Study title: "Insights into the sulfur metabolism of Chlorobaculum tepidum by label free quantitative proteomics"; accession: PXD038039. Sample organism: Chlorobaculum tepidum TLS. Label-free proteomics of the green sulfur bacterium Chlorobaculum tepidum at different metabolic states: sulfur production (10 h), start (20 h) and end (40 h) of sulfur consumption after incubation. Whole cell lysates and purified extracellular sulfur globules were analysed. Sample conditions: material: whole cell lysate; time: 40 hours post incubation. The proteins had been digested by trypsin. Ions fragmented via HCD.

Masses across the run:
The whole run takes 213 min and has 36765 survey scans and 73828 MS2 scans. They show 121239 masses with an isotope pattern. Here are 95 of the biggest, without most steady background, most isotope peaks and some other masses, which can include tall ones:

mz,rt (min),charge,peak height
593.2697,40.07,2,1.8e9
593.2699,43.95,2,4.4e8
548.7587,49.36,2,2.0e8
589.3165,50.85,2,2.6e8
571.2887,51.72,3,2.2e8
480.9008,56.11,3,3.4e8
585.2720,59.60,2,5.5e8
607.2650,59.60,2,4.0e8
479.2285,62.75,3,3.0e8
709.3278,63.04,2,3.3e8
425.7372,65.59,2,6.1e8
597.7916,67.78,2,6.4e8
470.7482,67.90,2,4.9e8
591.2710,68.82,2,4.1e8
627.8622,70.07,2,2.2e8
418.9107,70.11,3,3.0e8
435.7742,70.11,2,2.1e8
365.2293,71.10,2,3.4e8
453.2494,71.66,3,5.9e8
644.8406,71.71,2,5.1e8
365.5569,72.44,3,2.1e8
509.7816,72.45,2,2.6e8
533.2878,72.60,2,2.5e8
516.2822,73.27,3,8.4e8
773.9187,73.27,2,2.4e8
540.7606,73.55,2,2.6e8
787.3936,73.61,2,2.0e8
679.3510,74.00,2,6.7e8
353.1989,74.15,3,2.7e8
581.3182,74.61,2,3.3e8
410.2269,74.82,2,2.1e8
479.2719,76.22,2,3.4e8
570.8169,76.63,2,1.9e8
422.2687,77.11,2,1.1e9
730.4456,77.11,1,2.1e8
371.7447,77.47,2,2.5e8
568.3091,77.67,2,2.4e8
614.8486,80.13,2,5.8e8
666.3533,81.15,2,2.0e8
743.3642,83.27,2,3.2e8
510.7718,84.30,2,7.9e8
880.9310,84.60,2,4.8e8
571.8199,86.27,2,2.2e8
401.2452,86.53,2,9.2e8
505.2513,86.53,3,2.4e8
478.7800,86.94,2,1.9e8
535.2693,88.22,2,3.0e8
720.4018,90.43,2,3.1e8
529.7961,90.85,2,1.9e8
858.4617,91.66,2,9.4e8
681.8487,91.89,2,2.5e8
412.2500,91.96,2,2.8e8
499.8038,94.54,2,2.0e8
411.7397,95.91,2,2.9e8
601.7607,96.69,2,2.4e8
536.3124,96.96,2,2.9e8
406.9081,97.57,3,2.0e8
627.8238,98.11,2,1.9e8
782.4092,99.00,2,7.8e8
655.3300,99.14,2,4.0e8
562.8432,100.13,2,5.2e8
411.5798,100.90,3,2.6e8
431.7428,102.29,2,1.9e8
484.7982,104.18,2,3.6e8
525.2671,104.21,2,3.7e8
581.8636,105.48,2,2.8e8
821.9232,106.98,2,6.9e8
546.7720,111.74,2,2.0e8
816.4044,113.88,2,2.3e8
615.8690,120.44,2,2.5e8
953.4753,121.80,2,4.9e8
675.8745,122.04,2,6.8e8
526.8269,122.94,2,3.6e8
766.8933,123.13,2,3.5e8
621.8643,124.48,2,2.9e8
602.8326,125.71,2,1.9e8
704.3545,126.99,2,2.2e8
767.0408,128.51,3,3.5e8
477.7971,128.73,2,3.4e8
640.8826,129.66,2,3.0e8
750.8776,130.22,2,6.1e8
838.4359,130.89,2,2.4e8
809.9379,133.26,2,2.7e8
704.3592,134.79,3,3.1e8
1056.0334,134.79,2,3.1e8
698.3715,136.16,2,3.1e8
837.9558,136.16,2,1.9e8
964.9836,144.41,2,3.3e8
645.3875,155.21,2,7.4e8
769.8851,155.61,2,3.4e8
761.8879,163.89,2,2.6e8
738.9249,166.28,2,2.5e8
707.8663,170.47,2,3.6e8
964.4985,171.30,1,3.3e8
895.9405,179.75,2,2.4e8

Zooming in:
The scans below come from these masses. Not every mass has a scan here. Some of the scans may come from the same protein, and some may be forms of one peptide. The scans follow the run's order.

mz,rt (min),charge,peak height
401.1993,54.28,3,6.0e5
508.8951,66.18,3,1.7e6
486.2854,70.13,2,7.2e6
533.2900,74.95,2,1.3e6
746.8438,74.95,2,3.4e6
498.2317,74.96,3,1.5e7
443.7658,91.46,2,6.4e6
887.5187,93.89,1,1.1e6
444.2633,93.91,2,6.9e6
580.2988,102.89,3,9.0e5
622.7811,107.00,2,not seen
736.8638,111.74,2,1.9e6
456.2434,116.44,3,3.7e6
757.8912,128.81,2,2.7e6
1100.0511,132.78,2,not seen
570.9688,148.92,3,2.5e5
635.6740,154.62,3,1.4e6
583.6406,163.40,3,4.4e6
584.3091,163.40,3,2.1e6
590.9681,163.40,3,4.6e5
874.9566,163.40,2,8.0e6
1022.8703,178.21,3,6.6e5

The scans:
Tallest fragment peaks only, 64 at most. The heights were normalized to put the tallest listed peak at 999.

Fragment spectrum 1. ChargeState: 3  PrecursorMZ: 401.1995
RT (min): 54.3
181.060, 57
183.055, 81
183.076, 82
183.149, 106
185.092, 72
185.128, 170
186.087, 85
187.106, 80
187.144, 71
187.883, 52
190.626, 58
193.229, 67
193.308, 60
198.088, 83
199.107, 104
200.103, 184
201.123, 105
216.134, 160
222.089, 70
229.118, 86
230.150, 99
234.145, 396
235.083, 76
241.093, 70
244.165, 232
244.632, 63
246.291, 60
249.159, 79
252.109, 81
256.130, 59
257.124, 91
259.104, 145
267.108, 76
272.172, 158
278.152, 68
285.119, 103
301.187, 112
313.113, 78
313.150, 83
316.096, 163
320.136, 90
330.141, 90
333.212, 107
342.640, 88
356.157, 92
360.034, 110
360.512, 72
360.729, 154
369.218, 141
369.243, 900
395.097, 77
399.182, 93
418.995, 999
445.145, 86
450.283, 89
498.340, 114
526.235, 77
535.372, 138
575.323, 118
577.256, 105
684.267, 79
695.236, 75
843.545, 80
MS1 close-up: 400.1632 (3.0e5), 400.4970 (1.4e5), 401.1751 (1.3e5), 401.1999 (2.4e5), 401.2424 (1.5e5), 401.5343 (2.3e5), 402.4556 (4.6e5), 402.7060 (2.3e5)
Plausible peptides: none found

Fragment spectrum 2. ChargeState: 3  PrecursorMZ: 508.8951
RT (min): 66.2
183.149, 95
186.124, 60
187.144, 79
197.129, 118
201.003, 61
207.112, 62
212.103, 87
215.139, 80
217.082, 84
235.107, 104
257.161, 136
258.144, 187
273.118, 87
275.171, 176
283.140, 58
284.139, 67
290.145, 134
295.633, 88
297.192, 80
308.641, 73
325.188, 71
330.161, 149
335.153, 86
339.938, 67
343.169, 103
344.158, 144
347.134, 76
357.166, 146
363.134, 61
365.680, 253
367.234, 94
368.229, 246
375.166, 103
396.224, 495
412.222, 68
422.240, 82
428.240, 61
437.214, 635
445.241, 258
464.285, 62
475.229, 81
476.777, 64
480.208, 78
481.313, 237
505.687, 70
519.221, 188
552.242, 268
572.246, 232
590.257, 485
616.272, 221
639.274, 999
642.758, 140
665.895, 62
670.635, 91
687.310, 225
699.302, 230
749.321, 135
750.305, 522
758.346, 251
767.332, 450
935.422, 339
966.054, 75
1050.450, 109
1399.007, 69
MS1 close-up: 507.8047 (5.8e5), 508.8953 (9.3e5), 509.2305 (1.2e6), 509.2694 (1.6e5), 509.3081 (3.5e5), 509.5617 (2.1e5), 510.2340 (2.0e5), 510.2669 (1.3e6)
Plausible peptides:
  AGW[Dioxidation]KDPAQSDFDR (85%)
Protein: Phosphohistidine phosphatase SixA (sixA, Q8KG77)
Peaks accounted for: 639.27 y5 | 437.21 y3 | 750.31 y6-NH3 | 590.26 b5 | 767.33 y6 | 935.42 y8 | 552.24 y4 | 758.35 b7 | 572.25 b5-H2O | 687.31 b6 | 519.22 internal-GW[Dioxidation]KD | 344.16 b6++ | 749.32 y6-H2O | 290.15 y2 | 1050.45 y9 | 375.17 y6-H2O++ | 295.63 b5++ | 273.12 y2-NH3 | 335.15 b6-H2O++ | 475.23 b4 | 347.13 b3 | 412.22 internal-KDPA

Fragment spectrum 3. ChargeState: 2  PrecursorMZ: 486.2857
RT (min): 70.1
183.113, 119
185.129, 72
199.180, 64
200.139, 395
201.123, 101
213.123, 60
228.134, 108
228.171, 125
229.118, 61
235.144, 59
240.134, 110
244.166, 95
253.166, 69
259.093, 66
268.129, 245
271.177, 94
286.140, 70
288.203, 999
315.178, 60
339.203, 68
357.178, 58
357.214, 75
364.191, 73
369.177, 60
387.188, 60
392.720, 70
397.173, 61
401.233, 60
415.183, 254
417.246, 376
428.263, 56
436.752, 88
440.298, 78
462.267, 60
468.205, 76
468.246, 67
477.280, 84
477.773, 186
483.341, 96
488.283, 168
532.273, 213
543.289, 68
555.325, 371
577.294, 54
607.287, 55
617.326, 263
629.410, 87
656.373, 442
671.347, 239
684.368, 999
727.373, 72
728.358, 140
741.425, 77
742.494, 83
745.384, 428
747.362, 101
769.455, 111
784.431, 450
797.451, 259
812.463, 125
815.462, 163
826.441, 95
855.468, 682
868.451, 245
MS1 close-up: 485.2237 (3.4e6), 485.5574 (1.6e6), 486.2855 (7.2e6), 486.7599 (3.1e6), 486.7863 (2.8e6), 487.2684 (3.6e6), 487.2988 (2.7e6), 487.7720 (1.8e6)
Plausible peptides:
  VALRDELR (99%)
Protein: Glucokinase, putative (CT2007, Q8KAZ1)
Peaks accounted for: 288.20 y2 | 684.37 b6 | 855.47 y7-NH3 | 784.43 y6-NH3 | 656.37 a6 | 417.25 y3 | 555.33 b5 | 797.45 b7 | 671.35 y5-NH3 | 532.27 y4 | 477.77 precursor-NH3++ | 769.46 a7 | 271.18 y2-NH3 | 436.75 y7++ | 477.28 precursor-H2O++ | 440.30 b4 | 185.13 internal-AL | 392.72 y6-NH3++ | 401.23 y6++

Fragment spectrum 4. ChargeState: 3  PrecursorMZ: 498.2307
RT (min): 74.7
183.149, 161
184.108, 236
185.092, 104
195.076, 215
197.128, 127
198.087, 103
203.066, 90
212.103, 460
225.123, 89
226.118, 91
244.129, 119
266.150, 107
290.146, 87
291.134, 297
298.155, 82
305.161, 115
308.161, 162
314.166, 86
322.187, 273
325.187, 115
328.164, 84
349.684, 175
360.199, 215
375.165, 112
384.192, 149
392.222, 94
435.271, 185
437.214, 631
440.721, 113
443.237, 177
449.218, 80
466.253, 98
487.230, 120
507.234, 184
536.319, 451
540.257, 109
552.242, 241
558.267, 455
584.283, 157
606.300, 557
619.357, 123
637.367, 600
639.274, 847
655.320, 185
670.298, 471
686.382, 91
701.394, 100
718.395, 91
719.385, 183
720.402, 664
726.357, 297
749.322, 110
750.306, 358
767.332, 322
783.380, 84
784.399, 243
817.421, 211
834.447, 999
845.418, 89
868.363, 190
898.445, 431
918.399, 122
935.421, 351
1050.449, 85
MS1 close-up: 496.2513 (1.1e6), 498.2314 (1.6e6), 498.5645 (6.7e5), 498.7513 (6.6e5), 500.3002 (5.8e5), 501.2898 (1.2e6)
Compared with scan 2, this peptide measures about 31.99 Da lighter. The peaks in common include scan 2's y2, y3, y4, y5, y6, y8 and y9. Moved by the same mass, divided by the ion's charge: that scan's b4 to 443.24, b5 to 558.27, b6 to 655.32, b6++ to 328.16, b7 to 726.36.
Plausible peptides:
  AGWKDPAQSDFDR (99%)
Protein: Phosphohistidine phosphatase SixA (sixA, Q8KG77)
Peaks accounted for: 639.27 y5 | 437.21 y3 | 558.27 b5 | 750.31 y6-NH3 | 935.42 y8 | 767.33 y6 | 726.36 b7 | 552.24 y4 | 655.32 b6 | 443.24 b4 | 918.40 y8-NH3 | 487.23 internal-GWKD | 375.17 y6-H2O++ | 749.32 y6-H2O | 540.26 b5-H2O | 290.15 y2 | 1050.45 y9 | 328.16 b6++

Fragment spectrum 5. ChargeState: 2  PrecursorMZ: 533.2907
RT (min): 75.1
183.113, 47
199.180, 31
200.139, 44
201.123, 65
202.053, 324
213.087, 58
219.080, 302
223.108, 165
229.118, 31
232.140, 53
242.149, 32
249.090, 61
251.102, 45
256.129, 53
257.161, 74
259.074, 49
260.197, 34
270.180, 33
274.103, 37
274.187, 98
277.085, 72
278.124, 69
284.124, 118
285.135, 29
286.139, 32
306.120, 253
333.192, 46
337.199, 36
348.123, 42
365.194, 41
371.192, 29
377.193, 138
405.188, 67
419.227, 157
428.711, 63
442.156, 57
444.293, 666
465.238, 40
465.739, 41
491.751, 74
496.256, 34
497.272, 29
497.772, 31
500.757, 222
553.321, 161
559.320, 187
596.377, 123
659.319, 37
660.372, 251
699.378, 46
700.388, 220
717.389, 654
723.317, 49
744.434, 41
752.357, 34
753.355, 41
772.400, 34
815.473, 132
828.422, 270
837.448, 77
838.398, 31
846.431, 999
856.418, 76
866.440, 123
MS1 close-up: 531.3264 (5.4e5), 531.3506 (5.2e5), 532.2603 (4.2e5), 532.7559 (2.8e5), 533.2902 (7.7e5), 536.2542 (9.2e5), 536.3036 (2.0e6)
Plausible peptides:
  AKLQEYWK (75%)
Protein: Sodium symporter small subunit domain-containing protein (CT1805, Q8KBI2), if the peptide is right
Peaks accounted for: 866.44 y6 | 183.11 b2-NH3 | 333.19 y2 | 200.14 b2 | 753.36 y5 | 496.26 y3 | 497.77 y7++

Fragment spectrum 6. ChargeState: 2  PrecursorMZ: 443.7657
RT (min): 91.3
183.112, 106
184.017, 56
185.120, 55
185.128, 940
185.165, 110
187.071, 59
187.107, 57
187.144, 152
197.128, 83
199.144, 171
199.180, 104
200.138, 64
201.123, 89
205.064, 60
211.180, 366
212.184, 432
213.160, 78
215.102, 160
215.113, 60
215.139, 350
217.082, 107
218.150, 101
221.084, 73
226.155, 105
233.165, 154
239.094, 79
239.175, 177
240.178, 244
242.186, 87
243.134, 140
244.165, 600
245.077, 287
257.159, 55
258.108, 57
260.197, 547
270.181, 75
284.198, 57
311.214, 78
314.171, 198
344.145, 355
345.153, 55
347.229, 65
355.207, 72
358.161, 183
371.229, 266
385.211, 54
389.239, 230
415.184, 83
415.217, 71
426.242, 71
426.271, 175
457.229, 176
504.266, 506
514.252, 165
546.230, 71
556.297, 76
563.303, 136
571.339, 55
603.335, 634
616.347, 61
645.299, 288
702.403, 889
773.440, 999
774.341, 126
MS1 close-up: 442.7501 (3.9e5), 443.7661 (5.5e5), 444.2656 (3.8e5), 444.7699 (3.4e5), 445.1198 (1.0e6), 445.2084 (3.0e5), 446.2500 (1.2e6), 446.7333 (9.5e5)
Plausible peptides:
  IAVVDELK (99%)
Protein: Glucokinase, putative (CT2007, Q8KAZ1)
Peaks accounted for: 773.44 y7 | 185.13 b2 | 702.40 y6 | 603.34 y5 | 260.20 y2 | 504.27 y4 | 344.15 internal-VDE | 215.14 internal-EL-CO | 245.08 internal-DE | 371.23 y3-H2O | 389.24 y3 | 314.17 internal-VVD | 358.16 internal-DEL | 457.23 internal-VDEL | 199.14 internal-VV | 215.10 internal-VD | 243.13 internal-EL | 217.08 internal-DE-CO | 242.19 y2-H2O | 270.18 internal-AVV | 187.11 internal-VD-CO | 284.20 b3 | 385.21 internal-AVVD

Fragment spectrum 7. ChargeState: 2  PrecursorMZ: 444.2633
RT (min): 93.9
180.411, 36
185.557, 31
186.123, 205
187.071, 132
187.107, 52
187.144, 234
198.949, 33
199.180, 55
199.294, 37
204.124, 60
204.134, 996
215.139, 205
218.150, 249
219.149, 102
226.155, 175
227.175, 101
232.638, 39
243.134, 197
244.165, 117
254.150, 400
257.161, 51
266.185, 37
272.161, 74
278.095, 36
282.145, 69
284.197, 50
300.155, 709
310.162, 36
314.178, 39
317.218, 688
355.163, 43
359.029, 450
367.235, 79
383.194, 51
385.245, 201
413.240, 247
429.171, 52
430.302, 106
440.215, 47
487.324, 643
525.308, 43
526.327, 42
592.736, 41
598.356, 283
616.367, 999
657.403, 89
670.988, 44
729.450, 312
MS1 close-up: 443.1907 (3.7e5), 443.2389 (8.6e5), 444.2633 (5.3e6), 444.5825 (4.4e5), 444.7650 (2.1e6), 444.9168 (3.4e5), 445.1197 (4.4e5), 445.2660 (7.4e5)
Plausible peptides:
  GTIEGLIGK (99%)
Protein: Glucokinase, putative (CT2007, Q8KAZ1)
Peaks accounted for: 616.37 y6 | 204.13 y2 | 300.16 internal-IEG | 317.22 y3 | 487.32 y5 | 254.15 b3-H2O | 729.45 y7 | 598.36 y6-H2O | 413.24 internal-IEGL | 187.14 internal-TI-CO | 186.12 y2-H2O | 215.14 internal-TI | 243.13 internal-IE | 187.07 internal-EG | 244.17 y5++ | 430.30 y4 | 227.18 internal-LI | 272.16 b3 | 282.15 internal-IEG-H2O | 199.18 internal-LI-CO | 187.11 y2-NH3 | 383.19 b4-H2O | 284.20 internal-GLI | 440.22 b5-H2O

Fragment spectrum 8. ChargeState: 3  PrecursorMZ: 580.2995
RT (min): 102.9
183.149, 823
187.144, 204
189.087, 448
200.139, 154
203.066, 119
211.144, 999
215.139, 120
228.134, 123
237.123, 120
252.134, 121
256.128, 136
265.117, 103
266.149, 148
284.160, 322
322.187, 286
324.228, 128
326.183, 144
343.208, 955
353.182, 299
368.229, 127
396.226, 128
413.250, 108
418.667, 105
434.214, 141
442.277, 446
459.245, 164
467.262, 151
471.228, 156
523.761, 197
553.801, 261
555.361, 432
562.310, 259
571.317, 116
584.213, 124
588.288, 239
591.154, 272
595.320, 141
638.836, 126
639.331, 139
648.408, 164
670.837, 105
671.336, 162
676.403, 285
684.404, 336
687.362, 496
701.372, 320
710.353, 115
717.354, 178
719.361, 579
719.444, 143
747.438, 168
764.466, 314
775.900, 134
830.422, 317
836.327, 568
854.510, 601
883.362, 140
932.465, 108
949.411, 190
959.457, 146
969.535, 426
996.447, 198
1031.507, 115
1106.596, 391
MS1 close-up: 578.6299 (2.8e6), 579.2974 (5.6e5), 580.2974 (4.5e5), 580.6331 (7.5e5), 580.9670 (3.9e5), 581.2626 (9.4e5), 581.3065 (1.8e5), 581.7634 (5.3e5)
Plausible peptides:
  STLPSM[Oxidation]HDGLEIVPAR (99%)
Protein: Glucokinase, putative (CT2007, Q8KAZ1)
Peaks accounted for: 343.21 y3 | 854.51 y8 | 719.36 y13++ | 687.36 y13-CH4SO++ | 189.09 b2 | 442.28 y4 | 555.36 y5 | 969.54 y9 | 1106.60 y10 | 684.40 y6 | 284.16 b3-H2O | 553.80 y10++ | 671.34 y12++ M+1 | 326.18 y3-NH3 | 639.33 y12-CH4SO++ M+1 | 775.90 y14++ | 638.84 y12-CH4SO++ | 584.21 internal-PSM[Oxidation]HD | 710.35 y13-H2O++ | 670.84 y12++

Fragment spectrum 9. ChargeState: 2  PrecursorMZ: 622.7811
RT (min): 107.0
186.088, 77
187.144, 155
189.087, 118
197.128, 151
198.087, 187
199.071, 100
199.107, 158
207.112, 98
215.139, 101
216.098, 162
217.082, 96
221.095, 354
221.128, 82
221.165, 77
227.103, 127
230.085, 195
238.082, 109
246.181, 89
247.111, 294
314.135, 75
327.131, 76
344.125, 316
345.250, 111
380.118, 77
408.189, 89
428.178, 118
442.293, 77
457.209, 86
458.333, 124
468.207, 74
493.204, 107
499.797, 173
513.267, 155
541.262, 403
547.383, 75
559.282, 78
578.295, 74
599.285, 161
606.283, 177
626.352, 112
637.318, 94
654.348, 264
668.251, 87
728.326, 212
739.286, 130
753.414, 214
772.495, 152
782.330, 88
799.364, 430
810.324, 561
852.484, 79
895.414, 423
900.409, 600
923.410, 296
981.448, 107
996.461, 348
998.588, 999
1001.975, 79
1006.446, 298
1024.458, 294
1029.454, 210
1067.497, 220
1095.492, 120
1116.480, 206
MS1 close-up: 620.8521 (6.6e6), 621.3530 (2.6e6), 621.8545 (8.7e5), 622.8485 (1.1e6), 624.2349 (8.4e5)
Plausible peptides: unidentified

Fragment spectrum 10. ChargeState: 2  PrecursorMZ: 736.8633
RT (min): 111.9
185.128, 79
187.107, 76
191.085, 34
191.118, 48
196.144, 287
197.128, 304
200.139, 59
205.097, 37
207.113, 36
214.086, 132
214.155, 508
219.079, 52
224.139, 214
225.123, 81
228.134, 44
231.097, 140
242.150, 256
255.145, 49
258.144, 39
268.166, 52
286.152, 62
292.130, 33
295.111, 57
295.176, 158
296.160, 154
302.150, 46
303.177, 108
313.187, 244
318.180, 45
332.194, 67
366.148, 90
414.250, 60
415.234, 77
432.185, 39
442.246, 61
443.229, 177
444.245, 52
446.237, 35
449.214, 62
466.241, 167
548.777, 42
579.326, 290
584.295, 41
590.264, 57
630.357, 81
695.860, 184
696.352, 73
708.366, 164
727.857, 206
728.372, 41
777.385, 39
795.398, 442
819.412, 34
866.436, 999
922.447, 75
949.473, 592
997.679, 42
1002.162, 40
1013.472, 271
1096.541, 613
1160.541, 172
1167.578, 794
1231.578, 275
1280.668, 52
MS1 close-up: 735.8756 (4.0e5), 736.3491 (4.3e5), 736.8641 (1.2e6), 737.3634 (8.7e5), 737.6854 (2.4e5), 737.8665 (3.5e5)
Plausible peptides:
  QLAFM[Oxidation]ASELYQR (99%)
Protein: Glucokinase, putative (CT2007, Q8KAZ1)
Peaks accounted for: 866.44 y7 | 1167.58 y10-CH4SO | 1096.54 y9-CH4SO | 949.47 y8-CH4SO | 214.16 a2 | 795.40 y6 | 579.33 y4 | 1231.58 y10 | 1013.47 y8 | 242.15 b2 | 313.19 b3 | 224.14 b2-H2O | 727.86 precursor-H2O++ | 443.23 b4-NH3 | 1160.54 y9 | 466.24 y3 | 708.37 y5 | 295.18 b3-H2O | 296.16 b3-NH3 | 303.18 y2 | 366.15 internal-AFM[Oxidation] | 225.12 b2-NH3 | 185.13 internal-LA | 332.19 internal-LAF | 286.15 y2-NH3 | 449.21 y3-NH3 | 442.25 b4-H2O | 590.26 b5-NH3 | 295.11 internal-FM[Oxidation] | 219.08 internal-M[Oxidation]A | 1280.67 y11-CH4SO | 777.39 y6-H2O | 191.09 internal-M[Oxidation]A-CO | 292.13 internal-YQ

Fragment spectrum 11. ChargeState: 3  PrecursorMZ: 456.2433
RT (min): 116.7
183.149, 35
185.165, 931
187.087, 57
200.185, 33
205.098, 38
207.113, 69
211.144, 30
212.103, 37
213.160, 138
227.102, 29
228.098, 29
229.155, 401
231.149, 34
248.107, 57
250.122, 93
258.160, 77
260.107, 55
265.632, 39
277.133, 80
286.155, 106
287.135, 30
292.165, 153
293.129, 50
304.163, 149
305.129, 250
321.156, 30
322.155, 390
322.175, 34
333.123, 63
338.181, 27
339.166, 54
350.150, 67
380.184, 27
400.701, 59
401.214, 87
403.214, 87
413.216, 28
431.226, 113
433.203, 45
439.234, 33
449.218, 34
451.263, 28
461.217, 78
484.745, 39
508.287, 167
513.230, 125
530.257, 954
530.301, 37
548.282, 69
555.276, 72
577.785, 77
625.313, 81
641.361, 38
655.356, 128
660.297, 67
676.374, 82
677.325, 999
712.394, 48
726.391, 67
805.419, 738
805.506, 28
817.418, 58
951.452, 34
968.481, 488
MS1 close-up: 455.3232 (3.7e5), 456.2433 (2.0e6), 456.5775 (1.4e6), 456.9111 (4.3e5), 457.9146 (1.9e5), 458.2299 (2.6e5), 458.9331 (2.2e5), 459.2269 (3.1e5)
Plausible peptides:
  LVWYKFPERE (99%)
Protein: Phosphohistidine phosphatase SixA (sixA, Q8KG77)
Peaks accounted for: 677.33 y5 | 530.26 y4 | 185.17 a2 | 805.42 y6 | 968.48 y7 | 322.16 internal-WY-CO | 292.17 internal-YK | 304.16 y2 | 213.16 b2 | 513.23 y4-NH3 | 286.16 internal-VW | 403.21 y6++ | 625.31 internal-WYKF | 258.16 internal-VW-CO | 577.79 y8++ | 350.15 internal-WY | 660.30 y5-NH3 | 339.17 y5++ | 433.20 y3 | 484.75 y7++ | 265.63 y4++ | 449.22 internal-VWY | 951.45 y7-NH3 | 439.23 internal-YKF | 287.14 y2-NH3 | 227.10 internal-PE

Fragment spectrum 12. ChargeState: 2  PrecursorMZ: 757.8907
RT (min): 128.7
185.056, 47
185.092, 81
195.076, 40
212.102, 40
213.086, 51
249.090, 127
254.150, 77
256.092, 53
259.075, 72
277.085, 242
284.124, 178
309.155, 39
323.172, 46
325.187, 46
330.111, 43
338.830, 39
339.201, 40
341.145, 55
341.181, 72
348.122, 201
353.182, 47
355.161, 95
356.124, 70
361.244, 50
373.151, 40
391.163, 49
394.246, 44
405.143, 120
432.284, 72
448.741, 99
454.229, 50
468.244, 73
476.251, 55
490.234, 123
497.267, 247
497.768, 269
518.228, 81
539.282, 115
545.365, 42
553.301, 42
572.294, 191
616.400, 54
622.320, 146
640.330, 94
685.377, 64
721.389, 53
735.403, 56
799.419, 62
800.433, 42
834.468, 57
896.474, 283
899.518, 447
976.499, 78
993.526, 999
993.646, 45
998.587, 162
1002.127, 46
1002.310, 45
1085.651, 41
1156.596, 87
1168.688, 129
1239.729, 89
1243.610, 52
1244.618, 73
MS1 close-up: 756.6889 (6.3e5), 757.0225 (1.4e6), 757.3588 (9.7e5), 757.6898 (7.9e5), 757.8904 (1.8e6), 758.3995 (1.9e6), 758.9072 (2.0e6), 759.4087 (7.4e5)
Plausible peptides:
  GTLSYPPNLPGWGR (99%)
Protein: Glucokinase, putative (CT2007, Q8KAZ1)
Peaks accounted for: 993.53 y9 | 896.47 y8 | 497.77 y9++ M+1 | 497.27 y9++ | 572.29 y5 | 622.32 y11++ | 448.74 y8++ | 1156.60 y10 | 976.50 y9-NH3 | 254.15 b3-H2O | 1244.62 y11 M+1 | 341.18 b4-H2O | 685.38 y6 | 799.42 y7 | 1243.61 y11 | 325.19 internal-PNL | 309.16 internal-PPN
Further peaks fit a co-eluting peptide: M[Oxidation]EAGIVPADALATIK (2+, m/z 758.41): 277.09 b2 | 348.12 b3 | 361.24 y3 | 405.14 b4 | 432.28 y4 | 518.23 b5 | 545.37 y5 | 616.40 y6 | 899.52 y9 | 998.59 y10 | 1168.69 y12 | 1239.73 y13

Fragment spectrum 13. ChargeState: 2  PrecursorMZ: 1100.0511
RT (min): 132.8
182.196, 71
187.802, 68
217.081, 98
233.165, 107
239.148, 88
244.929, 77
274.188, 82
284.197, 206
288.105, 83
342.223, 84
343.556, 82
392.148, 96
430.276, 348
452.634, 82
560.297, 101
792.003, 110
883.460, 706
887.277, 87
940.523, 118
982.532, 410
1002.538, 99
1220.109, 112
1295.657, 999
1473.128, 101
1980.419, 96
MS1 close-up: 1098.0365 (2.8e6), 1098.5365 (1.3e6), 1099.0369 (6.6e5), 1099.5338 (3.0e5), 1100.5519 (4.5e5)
Plausible peptides:
  GILFEDTQPTDVPSGPDGVVR (90%)
Protein: Glucokinase, putative (CT2007, Q8KAZ1)
Peaks accounted for: 1295.66 y13 | 883.46 y9 | 982.53 y10 | 430.28 y4 | 284.20 b3 | 217.08 internal-DT | 274.19 y2

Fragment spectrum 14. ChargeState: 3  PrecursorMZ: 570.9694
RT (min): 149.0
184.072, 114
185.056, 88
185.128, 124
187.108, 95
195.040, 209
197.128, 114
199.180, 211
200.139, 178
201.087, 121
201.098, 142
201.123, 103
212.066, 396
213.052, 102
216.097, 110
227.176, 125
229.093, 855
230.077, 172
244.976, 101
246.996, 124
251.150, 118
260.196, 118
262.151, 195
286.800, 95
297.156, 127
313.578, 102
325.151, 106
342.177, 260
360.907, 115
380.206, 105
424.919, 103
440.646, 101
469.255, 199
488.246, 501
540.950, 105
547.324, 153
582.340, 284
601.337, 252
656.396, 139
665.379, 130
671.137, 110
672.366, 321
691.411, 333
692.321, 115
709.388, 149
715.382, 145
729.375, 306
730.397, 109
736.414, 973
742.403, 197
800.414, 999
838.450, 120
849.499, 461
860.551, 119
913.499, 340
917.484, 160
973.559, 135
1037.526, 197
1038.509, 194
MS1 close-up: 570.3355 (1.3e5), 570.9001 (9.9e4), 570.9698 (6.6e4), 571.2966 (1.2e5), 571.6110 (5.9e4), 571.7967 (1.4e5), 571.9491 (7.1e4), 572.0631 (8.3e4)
Plausible peptides: not identified

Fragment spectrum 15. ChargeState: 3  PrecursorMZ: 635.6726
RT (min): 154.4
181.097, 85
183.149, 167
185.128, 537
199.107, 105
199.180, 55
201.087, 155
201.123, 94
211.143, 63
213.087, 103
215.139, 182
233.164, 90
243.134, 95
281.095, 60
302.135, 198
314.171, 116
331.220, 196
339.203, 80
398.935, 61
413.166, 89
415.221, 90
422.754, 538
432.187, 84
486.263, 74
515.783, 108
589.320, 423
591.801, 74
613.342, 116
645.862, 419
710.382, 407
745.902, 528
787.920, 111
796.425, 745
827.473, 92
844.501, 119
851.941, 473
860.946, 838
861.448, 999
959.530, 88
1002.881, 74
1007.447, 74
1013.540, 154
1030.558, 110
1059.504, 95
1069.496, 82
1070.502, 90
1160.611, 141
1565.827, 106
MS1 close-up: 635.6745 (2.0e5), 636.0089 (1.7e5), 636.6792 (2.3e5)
Plausible peptides:
  ALETAEIFADTLGIERR (99%)
Protein: Phosphohistidine phosphatase SixA (sixA, Q8KG77)
Peaks accounted for: 861.45 y15++ M+1 | 860.95 y15++ | 796.43 y14++ | 422.75 y7++ | 185.13 b2 | 745.90 y13++ | 851.94 y15-H2O++ | 589.32 y10++ | 645.86 y11++ | 710.38 y12++ | 302.14 internal-ETA | 331.22 y2 | 215.14 internal-TL | 201.09 internal-AE | 1013.54 y9-NH3 | 1160.61 y10-NH3 | 844.50 y7 | 314.17 b3 | 613.34 y5-NH3 | 787.92 y14-NH3++ | 1030.56 y9 | 515.78 y9++ | 243.13 internal-LE | 827.47 y7-NH3 | 415.22 b4 | 959.53 y8

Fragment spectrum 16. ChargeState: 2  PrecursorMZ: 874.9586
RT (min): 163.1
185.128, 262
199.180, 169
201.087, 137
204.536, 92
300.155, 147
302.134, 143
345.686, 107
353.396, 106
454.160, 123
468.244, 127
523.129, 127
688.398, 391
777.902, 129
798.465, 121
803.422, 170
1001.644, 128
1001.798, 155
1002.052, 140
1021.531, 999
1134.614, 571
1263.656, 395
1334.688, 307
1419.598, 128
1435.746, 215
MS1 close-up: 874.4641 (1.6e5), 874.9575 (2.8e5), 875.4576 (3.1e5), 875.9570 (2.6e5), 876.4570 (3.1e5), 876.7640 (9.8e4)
Relative to scan 15, this peptide measures about 156.09 Da lighter. Shared peaks include that scan's b2. Shifted by that mass: scan 15's y7 to 688.40 (y6 here), y8 to 803.42 (y7 here).
Plausible peptides:
  ALETAEIFADTLGIER (99%)
Protein: Phosphohistidine phosphatase SixA (sixA, Q8KG77)
Peaks accounted for: 1021.53 y9 | 1134.61 y10 | 1263.66 y11 | 688.40 y6 | 1334.69 y12 | 185.13 b2 | 1435.75 y13 | 803.42 y7 | 300.16 internal-GIE | 302.13 internal-ETA | 201.09 internal-AE | 468.24 b5-H2O

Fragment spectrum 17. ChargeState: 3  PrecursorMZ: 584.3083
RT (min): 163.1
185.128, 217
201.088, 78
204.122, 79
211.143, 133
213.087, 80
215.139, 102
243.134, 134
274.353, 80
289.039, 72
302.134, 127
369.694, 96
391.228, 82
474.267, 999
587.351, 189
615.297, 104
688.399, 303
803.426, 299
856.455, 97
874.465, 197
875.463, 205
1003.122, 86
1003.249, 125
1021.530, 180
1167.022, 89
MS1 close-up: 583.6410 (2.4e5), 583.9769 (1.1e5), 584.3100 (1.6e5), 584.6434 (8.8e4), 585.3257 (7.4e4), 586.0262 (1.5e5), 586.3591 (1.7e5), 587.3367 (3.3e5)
Plausible peptides:
  ALETAEIFADTLGIER picked at isotope +2 (99%)
Protein: Phosphohistidine phosphatase SixA (sixA, Q8KG77)
Peaks accounted for: 474.27 y4 | 688.40 y6 | 803.43 y7 | 185.13 b2 | 875.46 y8 M+1 | 874.47 y8 | 587.35 y5 | 1021.53 y9 | 243.13 internal-LE | 302.13 internal-ETA | 615.30 b6 | 215.14 internal-TL | 856.46 y8-H2O | 201.09 internal-AE

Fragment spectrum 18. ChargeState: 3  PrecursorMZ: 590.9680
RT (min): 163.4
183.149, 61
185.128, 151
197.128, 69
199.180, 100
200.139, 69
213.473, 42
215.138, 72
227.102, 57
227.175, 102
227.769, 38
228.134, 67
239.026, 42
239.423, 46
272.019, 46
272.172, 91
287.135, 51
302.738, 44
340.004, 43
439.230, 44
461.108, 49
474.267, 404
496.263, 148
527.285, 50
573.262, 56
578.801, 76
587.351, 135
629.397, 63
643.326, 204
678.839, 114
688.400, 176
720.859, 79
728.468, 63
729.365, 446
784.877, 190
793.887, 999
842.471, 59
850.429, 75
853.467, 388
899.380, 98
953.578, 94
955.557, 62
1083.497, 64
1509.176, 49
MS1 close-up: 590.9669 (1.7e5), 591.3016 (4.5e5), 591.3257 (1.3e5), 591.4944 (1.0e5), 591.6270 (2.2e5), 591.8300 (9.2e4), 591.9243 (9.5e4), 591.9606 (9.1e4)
Against scan 15, the neutral mass is about 134.11 Da lighter. The peaks in common include that scan's b2. Shifted by that mass, divided by the ion's charge: scan 15's y11++ to 578.80 (y10++ here), y12++ to 643.33 (y11++ here), y13++ to 678.84 (y12++ here), y14++ to 729.37 (y13++ here), y15++ to 793.89 (y14++ here).
Plausible peptides:
  ALETAEIFADTLGIER plus a sodium ion in place of a proton (+21.982 Da), site not determined (90%)
Protein: Phosphohistidine phosphatase SixA (sixA, Q8KG77)
Peaks accounted for: 793.89 y14++ | 729.37 y13++ | 474.27 y4 | 643.33 y11++ | 784.88 y14-H2O++ | 688.40 y6 | 185.13 b2 | 587.35 y5 | 678.84 y12++ | 720.86 y13-NH3++ | 578.80 y10++ | 850.43 y15++ | 215.14 internal-TL | 197.13 internal-TL-H2O | 1083.50 b10 | 287.14 y2-NH3

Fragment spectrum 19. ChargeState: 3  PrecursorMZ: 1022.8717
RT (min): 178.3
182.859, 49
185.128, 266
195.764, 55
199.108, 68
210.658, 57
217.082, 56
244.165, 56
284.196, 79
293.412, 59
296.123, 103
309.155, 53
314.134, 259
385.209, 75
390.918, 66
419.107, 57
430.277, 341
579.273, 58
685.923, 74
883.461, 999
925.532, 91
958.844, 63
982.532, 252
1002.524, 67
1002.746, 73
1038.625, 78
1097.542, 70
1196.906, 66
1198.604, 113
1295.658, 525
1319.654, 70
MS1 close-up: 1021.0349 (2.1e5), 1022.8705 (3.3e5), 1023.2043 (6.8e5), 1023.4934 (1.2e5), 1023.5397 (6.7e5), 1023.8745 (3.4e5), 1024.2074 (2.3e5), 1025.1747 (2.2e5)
Against scan 13, this peptide measures about 867.51 Da heavier. Recurring here: scan 13's y4, y9, y10 and y13.
Plausible peptides:
  IAVVDELKGILFEDTQPTDVPSGPDGVVR (90%)
Protein: Glucokinase, putative (CT2007, Q8KAZ1)
Peaks accounted for: 883.46 y9 | 1295.66 y13 | 430.28 y4 | 185.13 b2 | 314.13 internal-PTD | 982.53 y10 | 1198.60 y12 | 296.12 internal-PTD-H2O | 925.53 b9 | 284.20 b3 | 1038.63 b10 | 385.21 internal-AVVD | 199.11 internal-PT | 217.08 internal-DT

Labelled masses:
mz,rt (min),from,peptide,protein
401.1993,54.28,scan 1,no label,-
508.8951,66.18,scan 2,AGW[Dioxidation]KDPAQSDFDR,sixA
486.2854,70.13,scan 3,VALRDELR,"Glucokinase, putative (Q8KAZ1)"
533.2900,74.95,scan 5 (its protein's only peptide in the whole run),AKLQEYWK (uncertain),"Sodium symporter small subunit domain-containing protein (Q8KBI2), if the peptide is right (rests on one peptide)"
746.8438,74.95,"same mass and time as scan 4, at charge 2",AGWKDPAQSDFDR,sixA
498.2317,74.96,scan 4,AGWKDPAQSDFDR,sixA
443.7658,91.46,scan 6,IAVVDELK,"Glucokinase, putative (Q8KAZ1)"
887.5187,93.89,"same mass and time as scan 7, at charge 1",GTIEGLIGK,"Glucokinase, putative (Q8KAZ1)"
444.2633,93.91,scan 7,GTIEGLIGK,"Glucokinase, putative (Q8KAZ1)"
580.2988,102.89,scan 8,STLPSM[Oxidation]HDGLEIVPAR,"Glucokinase, putative (Q8KAZ1)"
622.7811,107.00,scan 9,no label,-
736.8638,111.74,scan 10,QLAFM[Oxidation]ASELYQR,"Glucokinase, putative (Q8KAZ1)"
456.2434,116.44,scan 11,LVWYKFPERE,sixA
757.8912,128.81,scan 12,GTLSYPPNLPGWGR,"Glucokinase, putative (Q8KAZ1)"
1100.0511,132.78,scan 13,GILFEDTQPTDVPSGPDGVVR,"Glucokinase, putative (Q8KAZ1)"
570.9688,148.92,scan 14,no label,-
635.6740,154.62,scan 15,ALETAEIFADTLGIERR,sixA
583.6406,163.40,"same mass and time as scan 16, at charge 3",ALETAEIFADTLGIER,sixA
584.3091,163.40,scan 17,ALETAEIFADTLGIER picked at isotope +2,sixA
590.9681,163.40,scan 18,ALETAEIFADTLGIER with a sodium ion in place of a proton (+21.982 Da); the site is not settled,sixA
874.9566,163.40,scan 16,ALETAEIFADTLGIER,sixA
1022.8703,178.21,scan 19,IAVVDELKGILFEDTQPTDVPSGPDGVVR,"Glucokinase, putative (Q8KAZ1)"

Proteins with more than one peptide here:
- Scans 2, 4, 11, 15, 16, 17 and 18: 4 peptides of Phosphohistidine phosphatase SixA (sixA, Q8KG77). These scans cover residues 12-24, 59-75 and 154-163 of its 163 residues.
- Scans 3, 6, 7, 8, 10, 12, 13 and 19: 8 peptides of Glucokinase, putative (CT2007, Q8KAZ1). These scans cover residues 17-57, 83-104, 190-198 and 296-311 of its 336 residues.